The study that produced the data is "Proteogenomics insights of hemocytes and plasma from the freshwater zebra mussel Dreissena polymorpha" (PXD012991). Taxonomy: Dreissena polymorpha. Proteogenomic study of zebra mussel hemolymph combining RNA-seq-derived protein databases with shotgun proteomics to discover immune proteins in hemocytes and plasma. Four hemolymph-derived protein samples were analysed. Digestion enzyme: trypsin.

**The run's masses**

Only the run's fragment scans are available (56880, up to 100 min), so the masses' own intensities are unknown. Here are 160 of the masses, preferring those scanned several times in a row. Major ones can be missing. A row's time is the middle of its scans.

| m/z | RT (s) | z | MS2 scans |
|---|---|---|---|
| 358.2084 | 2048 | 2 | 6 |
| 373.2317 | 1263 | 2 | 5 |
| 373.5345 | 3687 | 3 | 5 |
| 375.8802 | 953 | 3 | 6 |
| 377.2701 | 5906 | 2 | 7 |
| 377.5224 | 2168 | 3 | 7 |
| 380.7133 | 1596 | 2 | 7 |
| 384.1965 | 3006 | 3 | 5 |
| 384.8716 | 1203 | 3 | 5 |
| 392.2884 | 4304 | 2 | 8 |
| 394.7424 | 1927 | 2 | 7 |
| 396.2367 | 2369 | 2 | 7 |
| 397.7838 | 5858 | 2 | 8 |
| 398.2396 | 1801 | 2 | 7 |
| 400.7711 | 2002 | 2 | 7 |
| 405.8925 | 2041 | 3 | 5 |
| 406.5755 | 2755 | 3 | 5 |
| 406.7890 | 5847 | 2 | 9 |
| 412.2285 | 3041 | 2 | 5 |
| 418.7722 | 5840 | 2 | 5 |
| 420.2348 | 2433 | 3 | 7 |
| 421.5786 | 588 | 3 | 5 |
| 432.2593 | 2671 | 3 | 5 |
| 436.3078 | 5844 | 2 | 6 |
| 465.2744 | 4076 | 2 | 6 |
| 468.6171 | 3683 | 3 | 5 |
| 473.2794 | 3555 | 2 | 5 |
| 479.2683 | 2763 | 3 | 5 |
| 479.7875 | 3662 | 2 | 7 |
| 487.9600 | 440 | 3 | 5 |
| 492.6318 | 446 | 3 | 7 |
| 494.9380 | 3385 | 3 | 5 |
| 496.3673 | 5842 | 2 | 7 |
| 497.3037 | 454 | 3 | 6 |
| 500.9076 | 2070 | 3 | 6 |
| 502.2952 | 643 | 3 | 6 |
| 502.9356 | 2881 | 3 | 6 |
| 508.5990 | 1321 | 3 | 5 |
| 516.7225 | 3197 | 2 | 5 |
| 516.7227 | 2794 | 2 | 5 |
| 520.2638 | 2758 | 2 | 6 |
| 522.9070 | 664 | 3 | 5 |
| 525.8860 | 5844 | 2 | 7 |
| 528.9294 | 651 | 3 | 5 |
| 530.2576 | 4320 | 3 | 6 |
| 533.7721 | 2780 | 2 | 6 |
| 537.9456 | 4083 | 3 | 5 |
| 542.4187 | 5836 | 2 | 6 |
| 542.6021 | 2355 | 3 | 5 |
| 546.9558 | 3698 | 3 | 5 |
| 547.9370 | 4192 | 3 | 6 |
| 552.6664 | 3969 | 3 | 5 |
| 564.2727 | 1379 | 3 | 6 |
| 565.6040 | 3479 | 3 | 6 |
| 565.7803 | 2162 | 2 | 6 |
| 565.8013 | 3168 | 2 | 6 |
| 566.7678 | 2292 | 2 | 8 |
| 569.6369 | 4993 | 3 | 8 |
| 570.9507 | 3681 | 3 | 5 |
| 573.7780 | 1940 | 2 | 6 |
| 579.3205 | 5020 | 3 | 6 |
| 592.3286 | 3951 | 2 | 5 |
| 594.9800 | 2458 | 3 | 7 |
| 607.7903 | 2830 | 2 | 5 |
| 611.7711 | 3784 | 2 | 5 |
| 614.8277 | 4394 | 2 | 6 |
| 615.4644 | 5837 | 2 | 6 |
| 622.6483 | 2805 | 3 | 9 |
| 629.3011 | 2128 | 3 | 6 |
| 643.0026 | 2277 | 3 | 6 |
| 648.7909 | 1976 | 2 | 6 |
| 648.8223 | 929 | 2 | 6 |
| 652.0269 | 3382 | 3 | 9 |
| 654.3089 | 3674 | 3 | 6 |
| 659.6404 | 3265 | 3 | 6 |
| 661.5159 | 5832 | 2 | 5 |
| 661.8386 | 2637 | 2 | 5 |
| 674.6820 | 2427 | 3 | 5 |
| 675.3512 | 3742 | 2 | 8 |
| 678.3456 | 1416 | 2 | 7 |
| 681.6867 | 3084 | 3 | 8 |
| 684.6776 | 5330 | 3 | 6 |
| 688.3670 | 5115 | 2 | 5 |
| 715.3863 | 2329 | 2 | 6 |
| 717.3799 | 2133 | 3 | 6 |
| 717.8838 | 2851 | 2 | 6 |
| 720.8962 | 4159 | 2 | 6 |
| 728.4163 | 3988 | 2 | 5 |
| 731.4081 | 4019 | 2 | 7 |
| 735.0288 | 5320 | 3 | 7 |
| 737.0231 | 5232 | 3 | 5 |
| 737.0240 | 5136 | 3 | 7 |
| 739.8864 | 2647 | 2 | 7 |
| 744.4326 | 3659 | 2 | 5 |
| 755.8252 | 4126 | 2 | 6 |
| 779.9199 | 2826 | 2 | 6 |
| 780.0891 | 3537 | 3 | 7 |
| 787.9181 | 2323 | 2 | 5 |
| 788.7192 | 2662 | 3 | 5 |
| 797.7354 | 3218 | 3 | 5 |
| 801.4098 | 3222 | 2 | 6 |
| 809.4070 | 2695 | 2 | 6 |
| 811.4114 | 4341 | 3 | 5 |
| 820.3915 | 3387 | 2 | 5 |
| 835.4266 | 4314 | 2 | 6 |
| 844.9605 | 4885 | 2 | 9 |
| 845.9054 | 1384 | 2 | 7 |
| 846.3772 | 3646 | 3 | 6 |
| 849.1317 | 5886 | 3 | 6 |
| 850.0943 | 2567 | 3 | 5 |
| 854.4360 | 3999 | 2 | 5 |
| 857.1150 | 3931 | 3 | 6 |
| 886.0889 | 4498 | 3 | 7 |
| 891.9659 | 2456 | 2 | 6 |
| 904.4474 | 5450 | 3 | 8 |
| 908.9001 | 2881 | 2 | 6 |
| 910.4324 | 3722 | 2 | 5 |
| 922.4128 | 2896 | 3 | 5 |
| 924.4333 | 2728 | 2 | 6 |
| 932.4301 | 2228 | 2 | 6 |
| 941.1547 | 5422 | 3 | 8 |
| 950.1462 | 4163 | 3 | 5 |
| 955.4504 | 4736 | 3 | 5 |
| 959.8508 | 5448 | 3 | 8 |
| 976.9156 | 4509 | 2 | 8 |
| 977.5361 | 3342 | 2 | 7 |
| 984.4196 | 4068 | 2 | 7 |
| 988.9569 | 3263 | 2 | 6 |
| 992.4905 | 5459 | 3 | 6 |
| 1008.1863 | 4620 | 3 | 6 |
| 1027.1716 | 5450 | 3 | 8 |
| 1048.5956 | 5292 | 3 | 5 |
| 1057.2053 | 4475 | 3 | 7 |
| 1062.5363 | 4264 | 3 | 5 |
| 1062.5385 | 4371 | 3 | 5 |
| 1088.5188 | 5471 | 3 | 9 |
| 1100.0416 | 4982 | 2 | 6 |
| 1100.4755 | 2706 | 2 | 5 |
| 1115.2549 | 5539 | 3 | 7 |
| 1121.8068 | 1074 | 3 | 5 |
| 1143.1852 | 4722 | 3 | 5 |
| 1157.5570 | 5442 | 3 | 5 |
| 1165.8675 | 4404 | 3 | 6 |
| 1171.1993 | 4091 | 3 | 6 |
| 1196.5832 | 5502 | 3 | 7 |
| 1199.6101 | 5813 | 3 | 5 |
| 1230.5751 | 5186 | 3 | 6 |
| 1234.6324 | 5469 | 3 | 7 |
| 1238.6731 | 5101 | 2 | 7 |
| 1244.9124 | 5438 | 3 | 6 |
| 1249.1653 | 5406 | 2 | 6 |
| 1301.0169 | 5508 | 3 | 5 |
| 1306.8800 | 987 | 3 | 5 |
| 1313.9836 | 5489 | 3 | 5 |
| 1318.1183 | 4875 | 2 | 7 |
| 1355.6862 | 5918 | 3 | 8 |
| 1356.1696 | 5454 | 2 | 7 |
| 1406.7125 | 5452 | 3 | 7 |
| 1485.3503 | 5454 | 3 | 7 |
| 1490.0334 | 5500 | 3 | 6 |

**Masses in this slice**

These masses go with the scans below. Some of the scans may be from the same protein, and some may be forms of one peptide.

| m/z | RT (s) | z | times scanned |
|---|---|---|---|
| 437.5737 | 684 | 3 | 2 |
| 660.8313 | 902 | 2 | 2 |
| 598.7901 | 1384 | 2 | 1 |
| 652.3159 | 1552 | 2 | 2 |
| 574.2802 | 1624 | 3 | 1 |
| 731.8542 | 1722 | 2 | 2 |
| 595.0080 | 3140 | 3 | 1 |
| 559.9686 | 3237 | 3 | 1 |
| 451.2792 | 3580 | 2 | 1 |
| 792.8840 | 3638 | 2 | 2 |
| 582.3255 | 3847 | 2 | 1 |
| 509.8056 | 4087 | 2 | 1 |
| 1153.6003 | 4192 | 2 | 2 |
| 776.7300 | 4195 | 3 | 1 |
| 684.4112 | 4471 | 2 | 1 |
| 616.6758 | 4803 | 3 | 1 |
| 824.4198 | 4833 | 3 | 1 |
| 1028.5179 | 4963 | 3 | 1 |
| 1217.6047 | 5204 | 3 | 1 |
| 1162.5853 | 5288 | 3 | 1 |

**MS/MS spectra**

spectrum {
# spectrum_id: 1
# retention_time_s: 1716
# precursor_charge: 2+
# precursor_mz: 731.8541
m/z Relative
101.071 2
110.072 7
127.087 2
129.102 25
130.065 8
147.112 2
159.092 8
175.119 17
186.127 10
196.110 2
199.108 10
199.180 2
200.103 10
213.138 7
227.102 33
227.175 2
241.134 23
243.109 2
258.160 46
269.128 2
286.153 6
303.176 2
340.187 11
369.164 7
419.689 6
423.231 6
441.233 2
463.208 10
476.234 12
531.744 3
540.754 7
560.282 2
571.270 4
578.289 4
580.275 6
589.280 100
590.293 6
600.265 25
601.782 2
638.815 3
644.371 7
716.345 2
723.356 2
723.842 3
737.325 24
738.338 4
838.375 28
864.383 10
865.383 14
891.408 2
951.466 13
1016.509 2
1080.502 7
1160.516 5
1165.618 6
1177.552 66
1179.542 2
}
Marked peaks: 175.119 is y1 +R | 303.176 is y2 +Q | 463.208 is y3 +C[Carbamidomethyl] | 600.265 is y4 +H | 737.325 is y5 +H | 369.164 is y5²⁺ | 838.375 is y6 +T | 419.689 is y6²⁺ | 951.466 is y7 +I | 476.234 is y7²⁺ | 1080.502 is y8 +E | 540.754 is y8²⁺ | 1177.552 is y9 +P | 589.280 is y9²⁺ | 638.815 is y10²⁺ +V | 286.153 is b2 +WV | 1160.516 is b9 | 531.744 is y8-H2O²⁺ | 580.275 is y9-H2O²⁺ | 258.160 is a2 | 199.108 is PE-CO internal | 227.102 is PE internal | 340.187 is PEI internal | 441.233 is PEIT internal | 578.289 is PEITH internal | 101.071 is immonium Q | 110.072 is immonium H | 159.092 is immonium W
First choice: WVPEITHHC[Carbamidomethyl]QR (high)
Protein: Small monomeric GTPase (DPMN_128980, A0A9D4H4Y2)

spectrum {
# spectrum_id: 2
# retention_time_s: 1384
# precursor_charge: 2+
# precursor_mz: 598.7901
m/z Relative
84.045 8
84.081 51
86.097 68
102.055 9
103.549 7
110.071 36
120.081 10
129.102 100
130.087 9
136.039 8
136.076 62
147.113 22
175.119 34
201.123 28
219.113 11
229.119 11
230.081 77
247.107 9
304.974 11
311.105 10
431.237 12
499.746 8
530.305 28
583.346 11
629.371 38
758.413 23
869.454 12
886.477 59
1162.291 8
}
Marked peaks: 175.119 is y1 +R | 431.237 is y3 +QQ | 530.305 is y4 +V | 629.371 is y5 +V | 758.413 is y6 +E | 886.477 is y7 +Q | 311.105 is b2 +YM[Oxidation] | 869.454 is y7-NH3 | 247.107 is b2-CH4SO | 84.045 is immonium E-H2O | 102.055 is immonium E | 136.076 is immonium Y
First choice: YM[Oxidation]QEVVQQR (high)
Protein: Uncharacterized protein (DPMN_176534, A0A9D4E731)

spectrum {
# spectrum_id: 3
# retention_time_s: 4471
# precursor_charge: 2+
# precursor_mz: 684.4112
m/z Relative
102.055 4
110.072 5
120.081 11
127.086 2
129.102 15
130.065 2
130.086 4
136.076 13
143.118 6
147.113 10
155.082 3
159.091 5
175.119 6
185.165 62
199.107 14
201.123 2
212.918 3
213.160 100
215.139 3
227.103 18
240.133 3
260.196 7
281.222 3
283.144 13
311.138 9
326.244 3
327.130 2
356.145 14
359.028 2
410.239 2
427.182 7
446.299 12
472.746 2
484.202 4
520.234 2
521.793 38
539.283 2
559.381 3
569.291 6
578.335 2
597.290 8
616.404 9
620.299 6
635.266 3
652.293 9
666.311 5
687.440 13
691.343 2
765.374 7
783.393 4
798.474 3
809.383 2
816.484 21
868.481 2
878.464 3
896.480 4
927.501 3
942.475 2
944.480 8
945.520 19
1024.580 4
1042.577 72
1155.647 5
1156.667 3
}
Marked peaks: 147.113 is y1 +K | 260.196 is y2 +L | 446.299 is y4 +SV | 559.381 is y5 +L | 616.404 is y6 +G | 687.440 is y7 +A | 816.484 is y8 +E | 945.520 is y9 +E | 1042.577 is y10 +P | 521.793 is y10²⁺ | 578.335 is y11²⁺ +I | 213.160 is b2 +VL | 326.244 is b3 +I | 129.102 is y1-H2O | 130.086 is y1-NH3 | 798.474 is y8-H2O | 185.165 is a2 | 199.107 is PE-CO internal | 201.123 is LS internal | 227.103 is PE internal | 356.145 is PEE internal | 427.182 is PEEA internal | 484.202 is PEEAG internal | 597.290 is PEEAGL internal | 102.055 is immonium E
First choice: VLIPEEAGLSVLK (high)
Protein: Uncharacterized protein (DPMN_176534, A0A9D4E731)

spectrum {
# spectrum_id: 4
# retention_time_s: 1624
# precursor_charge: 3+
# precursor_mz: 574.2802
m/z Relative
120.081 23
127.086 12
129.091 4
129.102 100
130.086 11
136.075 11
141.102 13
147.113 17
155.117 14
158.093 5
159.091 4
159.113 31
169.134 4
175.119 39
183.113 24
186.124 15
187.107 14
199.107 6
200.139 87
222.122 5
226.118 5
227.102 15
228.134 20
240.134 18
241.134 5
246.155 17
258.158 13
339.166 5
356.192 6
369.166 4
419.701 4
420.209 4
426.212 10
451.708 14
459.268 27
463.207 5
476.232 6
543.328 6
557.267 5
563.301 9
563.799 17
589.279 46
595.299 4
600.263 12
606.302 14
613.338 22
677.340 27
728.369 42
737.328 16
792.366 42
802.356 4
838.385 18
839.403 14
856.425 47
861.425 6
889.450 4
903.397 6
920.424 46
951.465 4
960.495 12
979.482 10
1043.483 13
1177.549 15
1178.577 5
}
Marked peaks: 175.119 is y1 +R | 463.207 is y3 +C[Carbamidomethyl]Q | 600.263 is y4 +H | 737.328 is y5 +H | 369.166 is y5²⁺ | 951.465 is y7 +IT | 476.232 is y7²⁺ | 1177.549 is y9 +PE | 589.279 is y9²⁺ | 158.093 is y1-NH3 | 240.134 is b2-H2O | 426.212 is b3-H2O | 159.091 is immonium W
First choice: EKWVPEITHHC[Carbamidomethyl]QR isolated at M+1 (fairly high)
Protein: Small monomeric GTPase (DPMN_128980, A0A9D4H4Y2)

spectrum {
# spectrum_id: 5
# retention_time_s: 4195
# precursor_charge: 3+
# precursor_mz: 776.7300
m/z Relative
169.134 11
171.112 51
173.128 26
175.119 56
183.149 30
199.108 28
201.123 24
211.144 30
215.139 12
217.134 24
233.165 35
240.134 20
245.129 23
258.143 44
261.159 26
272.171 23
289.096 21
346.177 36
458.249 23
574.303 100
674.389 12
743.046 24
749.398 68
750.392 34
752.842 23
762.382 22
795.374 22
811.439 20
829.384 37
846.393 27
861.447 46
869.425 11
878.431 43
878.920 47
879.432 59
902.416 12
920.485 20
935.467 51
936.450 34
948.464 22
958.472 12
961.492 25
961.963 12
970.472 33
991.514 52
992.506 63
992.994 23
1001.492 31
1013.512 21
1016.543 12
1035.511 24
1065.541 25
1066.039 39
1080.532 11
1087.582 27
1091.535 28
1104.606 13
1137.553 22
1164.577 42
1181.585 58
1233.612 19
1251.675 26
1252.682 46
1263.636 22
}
Marked peaks: 574.303 is y10²⁺ | 829.384 is y15²⁺ | 878.920 is y16²⁺ +V | 935.467 is y17²⁺ +L | 1065.541 is y19²⁺ +FL | 743.046 is y20³⁺ +P | 199.108 is b2 +TP | 346.177 is b3 +F | 1181.585 is b11 | 970.472 is b18²⁺ | 1091.535 is b20²⁺ +IE | 258.143 is y2-H2O | 961.963 is b18-NH3²⁺ | 171.112 is a2 | 1066.039 is y19²⁺+i
First choice: TPFLLVGTQSDLRDDASTIEK with a sodium ion in place of a proton (+21.982 Da); the site is not settled (low)
Protein: Small monomeric GTPase (DPMN_128980, A0A9D4H4Y2), if the peptide is right

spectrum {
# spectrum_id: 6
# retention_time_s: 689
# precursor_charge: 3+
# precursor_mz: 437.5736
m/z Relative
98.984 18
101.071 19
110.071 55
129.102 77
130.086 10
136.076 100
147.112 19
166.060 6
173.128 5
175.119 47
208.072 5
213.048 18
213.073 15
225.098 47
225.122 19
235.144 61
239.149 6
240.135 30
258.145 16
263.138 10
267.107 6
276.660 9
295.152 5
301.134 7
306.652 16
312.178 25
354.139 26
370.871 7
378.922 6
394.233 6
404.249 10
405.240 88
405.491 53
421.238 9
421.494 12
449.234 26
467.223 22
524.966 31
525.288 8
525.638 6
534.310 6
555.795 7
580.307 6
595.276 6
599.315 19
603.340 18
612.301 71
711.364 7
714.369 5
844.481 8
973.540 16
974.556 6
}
Marked peaks: 147.112 is y1 +K | 404.249 is y3 +KE | 603.340 is y5 +AQ | 844.481 is y7 +LQ | 973.540 is y8 +E | 555.795 is y9²⁺ +H | 599.315 is y10²⁺ +S | 467.223 is b4 | 580.307 is b5 +L | 129.102 is y1-H2O | 130.086 is y1-NH3 | 258.145 is y2-H2O | 714.369 is y6-NH3 | 173.128 is a2 | 101.071 is immonium Q | 110.071 is immonium H
First choice: ISHELQAQKEK (high)
Protein: Uncharacterized protein (DPMN_110240, A0A9D4QMX9)

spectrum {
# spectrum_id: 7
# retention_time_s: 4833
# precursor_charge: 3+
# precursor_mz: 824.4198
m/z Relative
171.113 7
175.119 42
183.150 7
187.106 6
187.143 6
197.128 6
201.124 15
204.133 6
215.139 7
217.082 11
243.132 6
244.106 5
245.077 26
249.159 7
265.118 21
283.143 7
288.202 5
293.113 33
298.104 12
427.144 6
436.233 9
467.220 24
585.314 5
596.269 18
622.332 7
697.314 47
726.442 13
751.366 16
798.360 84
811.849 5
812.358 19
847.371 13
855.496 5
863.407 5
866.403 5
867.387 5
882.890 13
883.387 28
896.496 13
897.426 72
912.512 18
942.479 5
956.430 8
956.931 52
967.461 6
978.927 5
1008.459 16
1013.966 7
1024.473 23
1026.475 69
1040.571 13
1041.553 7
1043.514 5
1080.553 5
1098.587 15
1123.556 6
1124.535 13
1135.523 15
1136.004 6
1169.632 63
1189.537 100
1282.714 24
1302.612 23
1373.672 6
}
Marked peaks: none
First choice: no reliable match

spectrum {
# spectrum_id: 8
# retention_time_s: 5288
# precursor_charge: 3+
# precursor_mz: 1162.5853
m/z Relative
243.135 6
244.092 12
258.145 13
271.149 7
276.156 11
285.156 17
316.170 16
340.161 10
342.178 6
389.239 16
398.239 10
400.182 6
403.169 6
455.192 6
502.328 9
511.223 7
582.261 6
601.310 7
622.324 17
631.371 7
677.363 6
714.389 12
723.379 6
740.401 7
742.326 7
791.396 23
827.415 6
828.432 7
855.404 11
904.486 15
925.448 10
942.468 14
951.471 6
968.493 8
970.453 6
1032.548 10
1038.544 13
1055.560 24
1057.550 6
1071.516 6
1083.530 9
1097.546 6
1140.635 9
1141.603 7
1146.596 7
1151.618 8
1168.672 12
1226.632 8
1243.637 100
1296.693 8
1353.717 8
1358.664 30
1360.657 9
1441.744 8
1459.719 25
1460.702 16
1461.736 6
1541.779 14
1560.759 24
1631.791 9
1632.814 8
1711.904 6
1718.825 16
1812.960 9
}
Marked peaks: none
First choice: none found

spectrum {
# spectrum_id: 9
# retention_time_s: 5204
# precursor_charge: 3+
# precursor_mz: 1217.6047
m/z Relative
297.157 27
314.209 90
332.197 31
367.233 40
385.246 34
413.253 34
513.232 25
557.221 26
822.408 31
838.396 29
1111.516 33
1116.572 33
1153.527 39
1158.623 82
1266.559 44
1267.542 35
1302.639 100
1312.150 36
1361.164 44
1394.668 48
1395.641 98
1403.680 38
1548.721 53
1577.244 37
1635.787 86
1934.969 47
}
Marked peaks: 1266.559 is y10 | 1394.668 is y11 +K | 1635.787 is y14 +AAV | 1934.969 is y16 +WL | 1302.639 is y22²⁺ | 1403.680 is y24²⁺ +SN[Deamidated] | 314.209 is b3 +SIL | 385.246 is b4 +A | 367.233 is b4-H2O | 332.197 is LAF internal | 557.221 is PNSEE internal
First choice: SILALAFQSN[Deamidated]PNSEEIWLAAVKLESENNEFER isolated at M+1 (fairly high)
Protein: Pre-mRNA-processing factor 6 (DPMN_070793, A0A9D4BVW0)

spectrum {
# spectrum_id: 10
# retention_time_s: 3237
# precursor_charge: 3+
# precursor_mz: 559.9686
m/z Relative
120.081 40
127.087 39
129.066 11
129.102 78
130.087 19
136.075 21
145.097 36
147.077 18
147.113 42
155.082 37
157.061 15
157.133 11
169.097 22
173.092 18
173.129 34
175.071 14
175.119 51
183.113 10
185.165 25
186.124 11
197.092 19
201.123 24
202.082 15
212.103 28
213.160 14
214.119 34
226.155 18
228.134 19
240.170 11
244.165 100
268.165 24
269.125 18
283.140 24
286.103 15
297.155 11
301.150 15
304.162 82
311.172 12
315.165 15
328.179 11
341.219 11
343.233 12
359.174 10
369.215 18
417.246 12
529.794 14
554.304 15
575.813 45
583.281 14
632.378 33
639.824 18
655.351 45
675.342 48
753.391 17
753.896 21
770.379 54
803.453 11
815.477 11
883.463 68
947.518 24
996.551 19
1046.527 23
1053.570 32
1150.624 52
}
Marked peaks: 175.119 is y1 +R | 304.162 is y2 +E | 417.246 is y3 +L | 554.304 is y4 +H | 655.351 is y5 +T | 328.179 is y5²⁺ | 770.379 is y6 +D | 883.463 is y7 +I | 996.551 is y8 +I | 1053.570 is y9 +G | 1150.624 is y10 +P | 575.813 is y10²⁺ | 214.119 is b2 +VN | 301.150 is b3 +S | 197.092 is b2-NH3 | 283.140 is b3-H2O | 186.124 is a2 | 268.165 is PGI internal | 269.125 is NPG internal | 297.155 is NSI-H2O internal | 315.165 is NSI internal
First choice: VNSINPGIIDTHLER (high)
Protein: Uncharacterized protein (DPMN_146427, A0A9D4FAA5)

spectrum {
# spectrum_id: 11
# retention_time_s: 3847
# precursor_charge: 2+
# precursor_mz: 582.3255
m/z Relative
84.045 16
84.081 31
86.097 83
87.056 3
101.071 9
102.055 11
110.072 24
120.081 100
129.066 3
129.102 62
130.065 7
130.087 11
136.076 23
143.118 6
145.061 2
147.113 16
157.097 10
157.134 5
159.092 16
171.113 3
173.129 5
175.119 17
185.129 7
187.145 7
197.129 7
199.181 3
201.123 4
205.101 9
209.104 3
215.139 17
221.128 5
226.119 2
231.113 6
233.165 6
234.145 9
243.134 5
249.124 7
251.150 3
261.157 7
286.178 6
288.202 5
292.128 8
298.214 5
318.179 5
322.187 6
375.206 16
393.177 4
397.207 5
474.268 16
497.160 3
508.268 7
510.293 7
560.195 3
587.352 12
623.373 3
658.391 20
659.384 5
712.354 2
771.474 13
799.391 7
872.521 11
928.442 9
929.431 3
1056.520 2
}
Marked peaks: 147.113 is y1 +K | 261.157 is y2 +N | 318.179 is y3 +G | 474.268 is y5 +VG | 587.352 is y6 +I | 658.391 is y7 +A | 771.474 is y8 +L | 872.521 is y9 +T | 510.293 is y10²⁺ +F | 145.061 is b2 +SG | 292.128 is b3 +F | 393.177 is b4 +T | 129.102 is y1-H2O | 130.087 is y1-NH3 | 157.097 is VG internal | 157.134 is LA-CO internal | 185.129 is LA internal | 187.145 is TL-CO internal | 197.129 is TL-H2O internal | 215.139 is TL internal | 221.128 is FT-CO internal | 231.113 is FT-H2O internal | 249.124 is FT internal | 286.178 is TLA internal | 298.214 is LAI internal | 84.081 is immonium K-NH3 | 86.097 is immonium L/I | 87.056 is immonium N | 120.081 is immonium F
First choice: SGFTLAIVGGNK (high)
Protein: Kelch domain containing 4 (DPMN_070621, A0A9D4BP30)

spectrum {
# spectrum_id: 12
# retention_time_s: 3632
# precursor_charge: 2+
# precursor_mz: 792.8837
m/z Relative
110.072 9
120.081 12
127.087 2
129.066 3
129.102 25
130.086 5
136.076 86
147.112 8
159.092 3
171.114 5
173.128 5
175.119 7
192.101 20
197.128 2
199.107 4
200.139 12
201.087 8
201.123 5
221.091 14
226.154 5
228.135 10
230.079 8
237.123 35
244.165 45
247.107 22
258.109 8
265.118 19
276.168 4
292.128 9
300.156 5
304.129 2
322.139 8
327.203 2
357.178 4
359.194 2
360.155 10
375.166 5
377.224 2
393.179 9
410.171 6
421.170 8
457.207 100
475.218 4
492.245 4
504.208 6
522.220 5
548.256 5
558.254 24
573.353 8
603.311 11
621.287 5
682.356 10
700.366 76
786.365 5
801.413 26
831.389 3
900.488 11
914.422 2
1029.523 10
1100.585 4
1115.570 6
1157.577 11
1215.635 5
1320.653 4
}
Marked peaks: 147.112 is y1 +K | 244.165 is y2 +P | 359.194 is y3 +D | 603.311 is y5 +PF | 700.366 is y6 +P | 801.413 is y7 +T | 900.488 is y8 +V | 1029.523 is y9 +E | 1157.577 is y11 +GA | 1320.653 is y12 +Y | 265.118 is b2 +YT | 129.102 is y1-H2O | 130.086 is y1-NH3 | 226.154 is y2-H2O | 682.356 is y6-H2O | 247.107 is b2-H2O | 410.171 is b3-H2O | 237.123 is a2 | 129.066 is GA internal | 171.114 is TP-CO internal | 173.128 is VT-CO internal | 199.107 is TP internal | 201.087 is AE internal | 201.123 is VT internal | 221.091 is YG internal | 258.109 is GAE internal | 292.128 is YGA internal | 300.156 is AEV internal | 304.129 is TYG-H2O internal | 322.139 is TYG internal | 357.178 is GAEV internal | 360.155 is PFD internal | 393.179 is TYGA internal | 421.170 is YGAE internal | 457.207 is PPFD internal | 120.081 is immonium F | 136.076 is immonium Y
First choice: YTYGAEVTPPFDPK (high)
Protein: Uncharacterized protein (DPMN_176534, A0A9D4E731)

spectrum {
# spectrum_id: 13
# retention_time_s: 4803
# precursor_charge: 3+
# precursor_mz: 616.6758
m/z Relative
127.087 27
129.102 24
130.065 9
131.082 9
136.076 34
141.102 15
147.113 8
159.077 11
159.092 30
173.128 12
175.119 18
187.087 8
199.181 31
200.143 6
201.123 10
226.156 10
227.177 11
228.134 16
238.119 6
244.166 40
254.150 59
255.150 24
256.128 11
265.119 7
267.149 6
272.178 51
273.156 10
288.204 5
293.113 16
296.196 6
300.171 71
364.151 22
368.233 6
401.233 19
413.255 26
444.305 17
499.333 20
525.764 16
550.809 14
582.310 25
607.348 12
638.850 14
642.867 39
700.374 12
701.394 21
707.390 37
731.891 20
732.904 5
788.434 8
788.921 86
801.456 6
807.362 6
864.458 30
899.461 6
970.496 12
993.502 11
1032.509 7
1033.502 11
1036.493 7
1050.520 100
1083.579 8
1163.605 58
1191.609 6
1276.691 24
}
Marked peaks: 147.113 is y1 +K | 244.166 is y2 +P | 499.333 is y4 +RV | 701.394 is y6 +SD | 864.458 is y7 +Y | 993.502 is y8 +E | 1050.520 is y9 +G | 525.764 is y9²⁺ | 1163.605 is y10 +I | 582.310 is y10²⁺ | 1276.691 is y11 +L | 638.850 is y11²⁺ | 731.891 is y12²⁺ +W | 788.434 is y13²⁺ +L | 159.077 is b2 +AS | 129.102 is y1-H2O | 226.156 is y2-H2O | 1032.509 is y9-H2O | 1033.502 is y9-NH3 | 254.150 is b3-H2O | 131.082 is a2 | 173.128 is SI-CO internal | 199.181 is IL-CO internal | 201.123 is SI internal | 227.177 is IL internal | 265.119 is EY-CO internal | 272.178 is LW-CO internal | 293.113 is EY internal | 300.171 is LW internal | 413.255 is ILW internal | 136.076 is immonium Y | 159.092 is immonium W
First choice: ASILWLIGEYSDRVPK isolated at M+1 (high)
Protein: AP-3 complex subunit beta (DPMN_186652, A0A9D4DQQ3)

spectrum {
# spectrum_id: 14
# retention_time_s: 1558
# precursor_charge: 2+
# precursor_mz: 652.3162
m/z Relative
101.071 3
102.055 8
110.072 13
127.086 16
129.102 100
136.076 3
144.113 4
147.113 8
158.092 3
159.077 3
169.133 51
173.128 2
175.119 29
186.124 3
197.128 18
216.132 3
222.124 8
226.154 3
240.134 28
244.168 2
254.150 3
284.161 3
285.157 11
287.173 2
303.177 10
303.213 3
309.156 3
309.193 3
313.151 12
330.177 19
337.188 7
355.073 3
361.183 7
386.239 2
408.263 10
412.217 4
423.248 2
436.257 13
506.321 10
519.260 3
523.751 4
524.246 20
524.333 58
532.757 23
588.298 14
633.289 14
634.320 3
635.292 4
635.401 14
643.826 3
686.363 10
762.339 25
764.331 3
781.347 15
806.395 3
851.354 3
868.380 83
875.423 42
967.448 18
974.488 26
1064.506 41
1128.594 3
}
Marked peaks: 175.119 is y1 +R | 361.183 is y3 +GE | 524.246 is y4 +Y | 781.347 is y6 +QE | 868.380 is y7 +S | 967.448 is y8 +V | 1064.506 is y9 +P | 532.757 is y9²⁺ | 240.134 is b2 +[Gln->pyro-Glu]-QK | 337.188 is b3 +P | 436.257 is b4 +V | 158.092 is y1-NH3 | 851.354 is y7-NH3 | 523.751 is y9-H2O²⁺ | 222.124 is b2-H2O | 634.320 is b6-NH3 | 309.193 is a3 | 408.263 is a4 | 284.161 is PVS internal | 412.217 is PVSQ internal | 101.071 is immonium Q | 102.055 is immonium E | 136.076 is immonium Y
First choice: [Gln->pyro-Glu]-QKPVSQEYGER (high)
Protein: Small monomeric GTPase (DPMN_128980, A0A9D4H4Y2)

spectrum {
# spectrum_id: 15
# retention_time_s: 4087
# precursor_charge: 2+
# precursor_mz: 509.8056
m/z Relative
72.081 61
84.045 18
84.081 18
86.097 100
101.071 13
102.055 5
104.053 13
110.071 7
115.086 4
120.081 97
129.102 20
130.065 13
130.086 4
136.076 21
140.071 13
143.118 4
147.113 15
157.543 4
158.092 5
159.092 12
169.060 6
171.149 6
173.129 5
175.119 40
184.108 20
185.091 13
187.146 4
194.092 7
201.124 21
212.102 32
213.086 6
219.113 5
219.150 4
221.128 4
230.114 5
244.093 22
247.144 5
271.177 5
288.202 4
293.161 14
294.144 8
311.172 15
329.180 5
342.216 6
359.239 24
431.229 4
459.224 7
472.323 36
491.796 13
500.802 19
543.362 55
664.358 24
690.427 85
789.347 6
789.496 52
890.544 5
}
Marked peaks: 175.119 is y1 +R | 288.202 is y2 +L | 359.239 is y3 +A | 472.323 is y4 +L | 543.362 is y5 +A | 690.427 is y6 +F | 789.496 is y7 +V | 890.544 is y8 +T | 230.114 is b2 +QT | 329.180 is b3 +V | 158.092 is y1-NH3 | 271.177 is y2-NH3 | 342.216 is y3-NH3 | 212.102 is b2-H2O | 213.086 is b2-NH3 | 311.172 is b3-H2O | 459.224 is b4-NH3 | 101.071 is a1 | 500.802 is prec-H2O²⁺ | 173.129 is TV-CO internal | 201.124 is TV internal | 219.113 is FA internal | 219.150 is VF-CO internal | 247.144 is VF internal | 72.081 is immonium V | 84.045 is immonium Q-NH3 | 86.097 is immonium L/I | 120.081 is immonium F
First choice: QTVFALALR (high)
Protein: non-specific serine/threonine protein kinase (DPMN_096915, A0A9D4LAT0)

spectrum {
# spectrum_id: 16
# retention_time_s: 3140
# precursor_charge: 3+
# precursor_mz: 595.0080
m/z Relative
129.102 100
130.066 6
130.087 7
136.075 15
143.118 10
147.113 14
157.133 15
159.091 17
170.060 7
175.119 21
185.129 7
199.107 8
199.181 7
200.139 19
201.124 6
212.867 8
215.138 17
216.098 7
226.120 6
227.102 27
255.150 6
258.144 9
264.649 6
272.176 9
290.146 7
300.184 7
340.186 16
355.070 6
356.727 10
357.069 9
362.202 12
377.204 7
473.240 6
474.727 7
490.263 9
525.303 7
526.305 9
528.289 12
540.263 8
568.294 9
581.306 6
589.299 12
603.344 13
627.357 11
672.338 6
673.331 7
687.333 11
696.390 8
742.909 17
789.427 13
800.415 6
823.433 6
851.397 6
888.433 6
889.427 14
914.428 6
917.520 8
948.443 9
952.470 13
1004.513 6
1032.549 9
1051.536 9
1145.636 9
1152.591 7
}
Marked peaks: 147.113 is y1 +K | 362.202 is y3 +SQ | 490.263 is y4 +Q | 603.344 is y5 +I | 789.427 is y6 +W | 917.520 is y7 +K | 1032.549 is y8 +D | 1145.636 is y9 +I | 742.909 is y12²⁺ +PEI | 525.303 is b5 | 129.102 is y1-H2O | 130.087 is y1-NH3 | 258.144 is y2-NH3 | 473.240 is y4-NH3 | 143.118 is a2 | 340.186 is PEI internal | 568.294 is PEIID internal | 696.390 is PEIIDK internal | 159.091 is immonium W
First choice: VAKPEIIDKWIQSQK (high)
Protein: non-specific serine/threonine protein kinase (DPMN_096915, A0A9D4LAT0)

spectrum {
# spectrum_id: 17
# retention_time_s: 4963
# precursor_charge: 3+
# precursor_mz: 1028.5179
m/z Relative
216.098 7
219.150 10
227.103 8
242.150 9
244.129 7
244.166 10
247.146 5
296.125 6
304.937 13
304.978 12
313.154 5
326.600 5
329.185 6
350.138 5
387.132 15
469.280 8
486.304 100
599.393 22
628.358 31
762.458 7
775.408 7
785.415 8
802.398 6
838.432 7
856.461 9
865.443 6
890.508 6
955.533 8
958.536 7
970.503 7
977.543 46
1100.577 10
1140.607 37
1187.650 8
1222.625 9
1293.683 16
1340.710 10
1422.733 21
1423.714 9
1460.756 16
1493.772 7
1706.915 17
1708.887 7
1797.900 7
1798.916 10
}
Marked peaks: 486.304 is y4 | 599.393 is y5 +L | 762.458 is y6 +Y | 890.508 is y7 +Q | 977.543 is y8 +S | 1140.607 is y9 +Y | 1340.710 is y11 +SL | 1797.900 is y15 | 242.150 is b3 +AGI | 785.415 is b8 | 856.461 is b9 +A | 955.533 is b10 +V | 469.280 is y4-NH3 | 838.432 is b9-H2O | 1493.772 is b15-NH3 | 216.098 is QS internal | 227.103 is EP internal | 387.132 is PEC[Carbamidomethyl] internal | 1798.916 is y15+i
First choice: AGIQSSQLAVSLEPEC[Carbamidomethyl]ASLYSQYLPLTR isolated at M+2 (fairly high)
Protein: Uncharacterized protein (DPMN_176534, A0A9D4E731)

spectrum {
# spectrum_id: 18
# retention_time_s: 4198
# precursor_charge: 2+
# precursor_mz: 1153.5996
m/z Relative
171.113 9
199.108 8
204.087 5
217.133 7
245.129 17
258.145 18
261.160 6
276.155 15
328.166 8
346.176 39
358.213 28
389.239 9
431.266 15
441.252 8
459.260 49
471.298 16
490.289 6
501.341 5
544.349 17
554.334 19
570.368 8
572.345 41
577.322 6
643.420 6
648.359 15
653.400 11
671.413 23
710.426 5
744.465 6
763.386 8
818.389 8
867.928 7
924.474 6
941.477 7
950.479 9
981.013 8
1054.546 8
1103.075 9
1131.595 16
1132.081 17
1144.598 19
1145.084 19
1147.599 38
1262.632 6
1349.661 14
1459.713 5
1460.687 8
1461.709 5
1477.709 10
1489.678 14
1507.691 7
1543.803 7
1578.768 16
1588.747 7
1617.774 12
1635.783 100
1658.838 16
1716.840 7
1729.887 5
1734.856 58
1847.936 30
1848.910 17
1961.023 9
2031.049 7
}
Marked peaks: 276.155 is y2 +EK | 389.239 is y3 +I | 490.289 is y4 +T | 577.322 is y5 +S | 648.359 is y6 +A | 763.386 is y7 +D | 1147.599 is y10 +LRD | 1262.632 is y11 +D | 1349.661 is y12 +S | 1477.709 is y13 +Q | 1578.768 is y14 +T | 1635.783 is y15 +G | 818.389 is y15²⁺ | 1734.856 is y16 +V | 867.928 is y16²⁺ | 1847.936 is y17 +L | 924.474 is y17²⁺ | 1961.023 is y18 +L | 981.013 is y18²⁺ | 1054.546 is y19²⁺ +F | 1103.075 is y20²⁺ +P | 199.108 is b2 +TP | 346.176 is b3 +F | 459.260 is b4 +L | 572.345 is b5 +L | 671.413 is b6 +V | 1543.803 is b14 | 1658.838 is b15 +D | 1729.887 is b16 +A | 2031.049 is b19 +STI | 258.145 is y2-H2O | 1459.713 is y13-H2O | 1460.687 is y13-NH3 | 1617.774 is y15-H2O | 1716.840 is y16-H2O | 328.166 is b3-H2O | 441.252 is b4-H2O | 554.334 is b5-H2O | 653.400 is b6-H2O | 710.426 is b7-H2O | 950.479 is b18-H2O²⁺ | 171.113 is a2 | 431.266 is a4 | 544.349 is a5 | 643.420 is a6 | 1144.598 is prec-H2O²⁺ | 1145.084 is prec-NH3²⁺ | 217.133 is PF-CO internal | 245.129 is PF internal | 261.160 is FL internal | 358.213 is PFL internal | 471.298 is PFLL internal | 570.368 is PFLLV internal
First choice: TPFLLVGTQSDLRDDASTIEK (high)
Protein: Small monomeric GTPase (DPMN_128980, A0A9D4H4Y2)

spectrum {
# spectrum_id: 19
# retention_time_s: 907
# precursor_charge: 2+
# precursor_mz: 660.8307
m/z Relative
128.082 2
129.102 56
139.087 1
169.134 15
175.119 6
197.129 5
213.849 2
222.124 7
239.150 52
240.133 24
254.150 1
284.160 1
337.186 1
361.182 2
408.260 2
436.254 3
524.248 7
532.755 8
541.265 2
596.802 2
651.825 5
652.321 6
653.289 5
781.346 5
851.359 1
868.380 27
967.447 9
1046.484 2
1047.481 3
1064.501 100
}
Against scan 14, this peptide measures about 17.03 Da heavier. Recurring here: scan 14's y1, y3, y4, y6, y7, y8, y9 and y9²⁺.
Marked peaks: 175.119 is y1 +R | 361.182 is y3 +GE | 524.248 is y4 +Y | 653.289 is y5 +E | 781.346 is y6 +Q | 868.380 is y7 +S | 967.447 is y8 +V | 1064.501 is y9 +P | 532.755 is y9²⁺ | 596.802 is y10²⁺ +K | 851.359 is y7-NH3 | 1046.484 is y9-H2O | 1047.481 is y9-NH3 | 239.150 is b2-H2O | 240.133 is b2-NH3 | 337.186 is b3-NH3 | 436.254 is b4-NH3 | 651.825 is prec-H2O²⁺ | 652.321 is prec-NH3²⁺ | 169.134 is PV-CO internal | 197.129 is PV internal | 284.160 is PVS internal | 541.265 is PVSQE internal
First choice: QKPVSQEYGER (high)
Protein: Small monomeric GTPase (DPMN_128980, A0A9D4H4Y2)

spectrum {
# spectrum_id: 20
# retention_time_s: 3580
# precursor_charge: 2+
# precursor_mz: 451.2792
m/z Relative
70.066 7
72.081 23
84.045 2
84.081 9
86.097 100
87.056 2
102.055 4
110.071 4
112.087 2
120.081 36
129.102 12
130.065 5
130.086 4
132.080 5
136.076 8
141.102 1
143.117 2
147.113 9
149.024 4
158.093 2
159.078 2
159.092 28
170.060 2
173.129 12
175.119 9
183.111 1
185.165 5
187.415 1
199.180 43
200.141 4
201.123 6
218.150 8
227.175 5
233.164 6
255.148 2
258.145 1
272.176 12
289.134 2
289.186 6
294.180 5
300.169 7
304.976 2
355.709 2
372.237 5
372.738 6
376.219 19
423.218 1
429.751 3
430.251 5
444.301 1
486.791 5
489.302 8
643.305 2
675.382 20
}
Marked peaks: 147.113 is y1 +K | 218.150 is y2 +A | 289.186 is y3 +A | 376.219 is y4 +S | 489.302 is y5 +I | 675.382 is y6 +W | 227.175 is b2 +LI | 129.102 is y1-H2O | 130.086 is y1-NH3 | 200.141 is y2-H2O | 201.123 is y2-NH3 | 199.180 is a2 | 159.078 is SA internal | 272.176 is IW-CO internal | 300.169 is IW internal | 84.081 is immonium K-NH3 | 86.097 is immonium L/I | 159.092 is immonium W
First choice: LIWISAAK (high)
Protein: Pre-mRNA-processing factor 6 (DPMN_070793, A0A9D4BVW0)

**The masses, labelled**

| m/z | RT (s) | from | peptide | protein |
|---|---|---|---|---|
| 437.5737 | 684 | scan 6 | ISHELQAQKEK | Uncharacterized protein (A0A9D4QMX9) |
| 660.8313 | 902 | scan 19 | QKPVSQEYGER | Small monomeric GTPase (A0A9D4H4Y2) |
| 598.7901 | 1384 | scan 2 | YM[Oxidation]QEVVQQR | Uncharacterized protein (A0A9D4E731) |
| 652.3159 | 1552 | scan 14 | [Gln->pyro-Glu]-QKPVSQEYGER | Small monomeric GTPase (A0A9D4H4Y2) |
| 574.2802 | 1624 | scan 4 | EKWVPEITHHC[Carbamidomethyl]QR isolated at M+1 | Small monomeric GTPase (A0A9D4H4Y2) |
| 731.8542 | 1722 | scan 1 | WVPEITHHC[Carbamidomethyl]QR | Small monomeric GTPase (A0A9D4H4Y2) |
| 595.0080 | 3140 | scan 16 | VAKPEIIDKWIQSQK | non-specific serine/threonine protein kinase (A0A9D4LAT0) |
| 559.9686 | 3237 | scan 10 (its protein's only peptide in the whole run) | VNSINPGIIDTHLER | Uncharacterized protein (A0A9D4FAA5) (rests on one peptide) |
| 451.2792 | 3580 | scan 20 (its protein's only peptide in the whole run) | LIWISAAK | Pre-mRNA-processing factor 6 (A0A9D4BVW0) (rests on one peptide) |
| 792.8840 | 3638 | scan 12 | YTYGAEVTPPFDPK | Uncharacterized protein (A0A9D4E731) |
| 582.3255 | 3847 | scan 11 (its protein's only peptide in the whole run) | SGFTLAIVGGNK | Kelch domain containing 4 (A0A9D4BP30) (rests on one peptide) |
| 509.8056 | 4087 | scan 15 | QTVFALALR | non-specific serine/threonine protein kinase (A0A9D4LAT0) |
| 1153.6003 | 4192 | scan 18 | TPFLLVGTQSDLRDDASTIEK | Small monomeric GTPase (A0A9D4H4Y2) |
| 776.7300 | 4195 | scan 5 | TPFLLVGTQSDLRDDASTIEK and a sodium ion in place of a proton (+21.982 Da), position not fixed by the fragments (only a guess) | Small monomeric GTPase (A0A9D4H4Y2), if the peptide is right |
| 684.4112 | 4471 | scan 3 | VLIPEEAGLSVLK | Uncharacterized protein (A0A9D4E731) |
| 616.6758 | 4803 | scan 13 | ASILWLIGEYSDRVPK isolated at M+1 | AP-3 complex subunit beta (A0A9D4DQQ3) |
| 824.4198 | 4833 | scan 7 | unknown | - |
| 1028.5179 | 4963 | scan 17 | AGIQSSQLAVSLEPEC[Carbamidomethyl]ASLYSQYLPLTR isolated at M+2 | Uncharacterized protein (A0A9D4E731) |
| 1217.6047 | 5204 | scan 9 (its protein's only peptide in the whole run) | SILALAFQSN[Deamidated]PNSEEIWLAAVKLESENNEFER isolated at M+1 | Pre-mRNA-processing factor 6 (A0A9D4BVW0) (rests on one peptide) |
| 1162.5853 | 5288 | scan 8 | unknown | - |

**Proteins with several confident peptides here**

- Scans 1, 4, 14, 18 and 19: 4 peptides of Small monomeric GTPase (DPMN_128980, A0A9D4H4Y2). These scans cover residues 189-222 and 228-238 of its 414 residues. Scan 5 may belong here too.
- Scans 2, 3, 12 and 17: 4 peptides of Uncharacterized protein (DPMN_176534, A0A9D4E731). These scans cover residues 176-203, 404-412, 421-433 and 452-465 of its 584 residues.
- Scans 9 and 20: 2 peptides of Pre-mRNA-processing factor 6 (DPMN_070793, A0A9D4BVW0). These scans cover residues 44-51 and 208-239 of its 256 residues.
- Scans 15 and 16: 2 peptides of non-specific serine/threonine protein kinase (DPMN_096915, A0A9D4LAT0). These scans cover residues 95-109 and 157-165 of its 254 residues.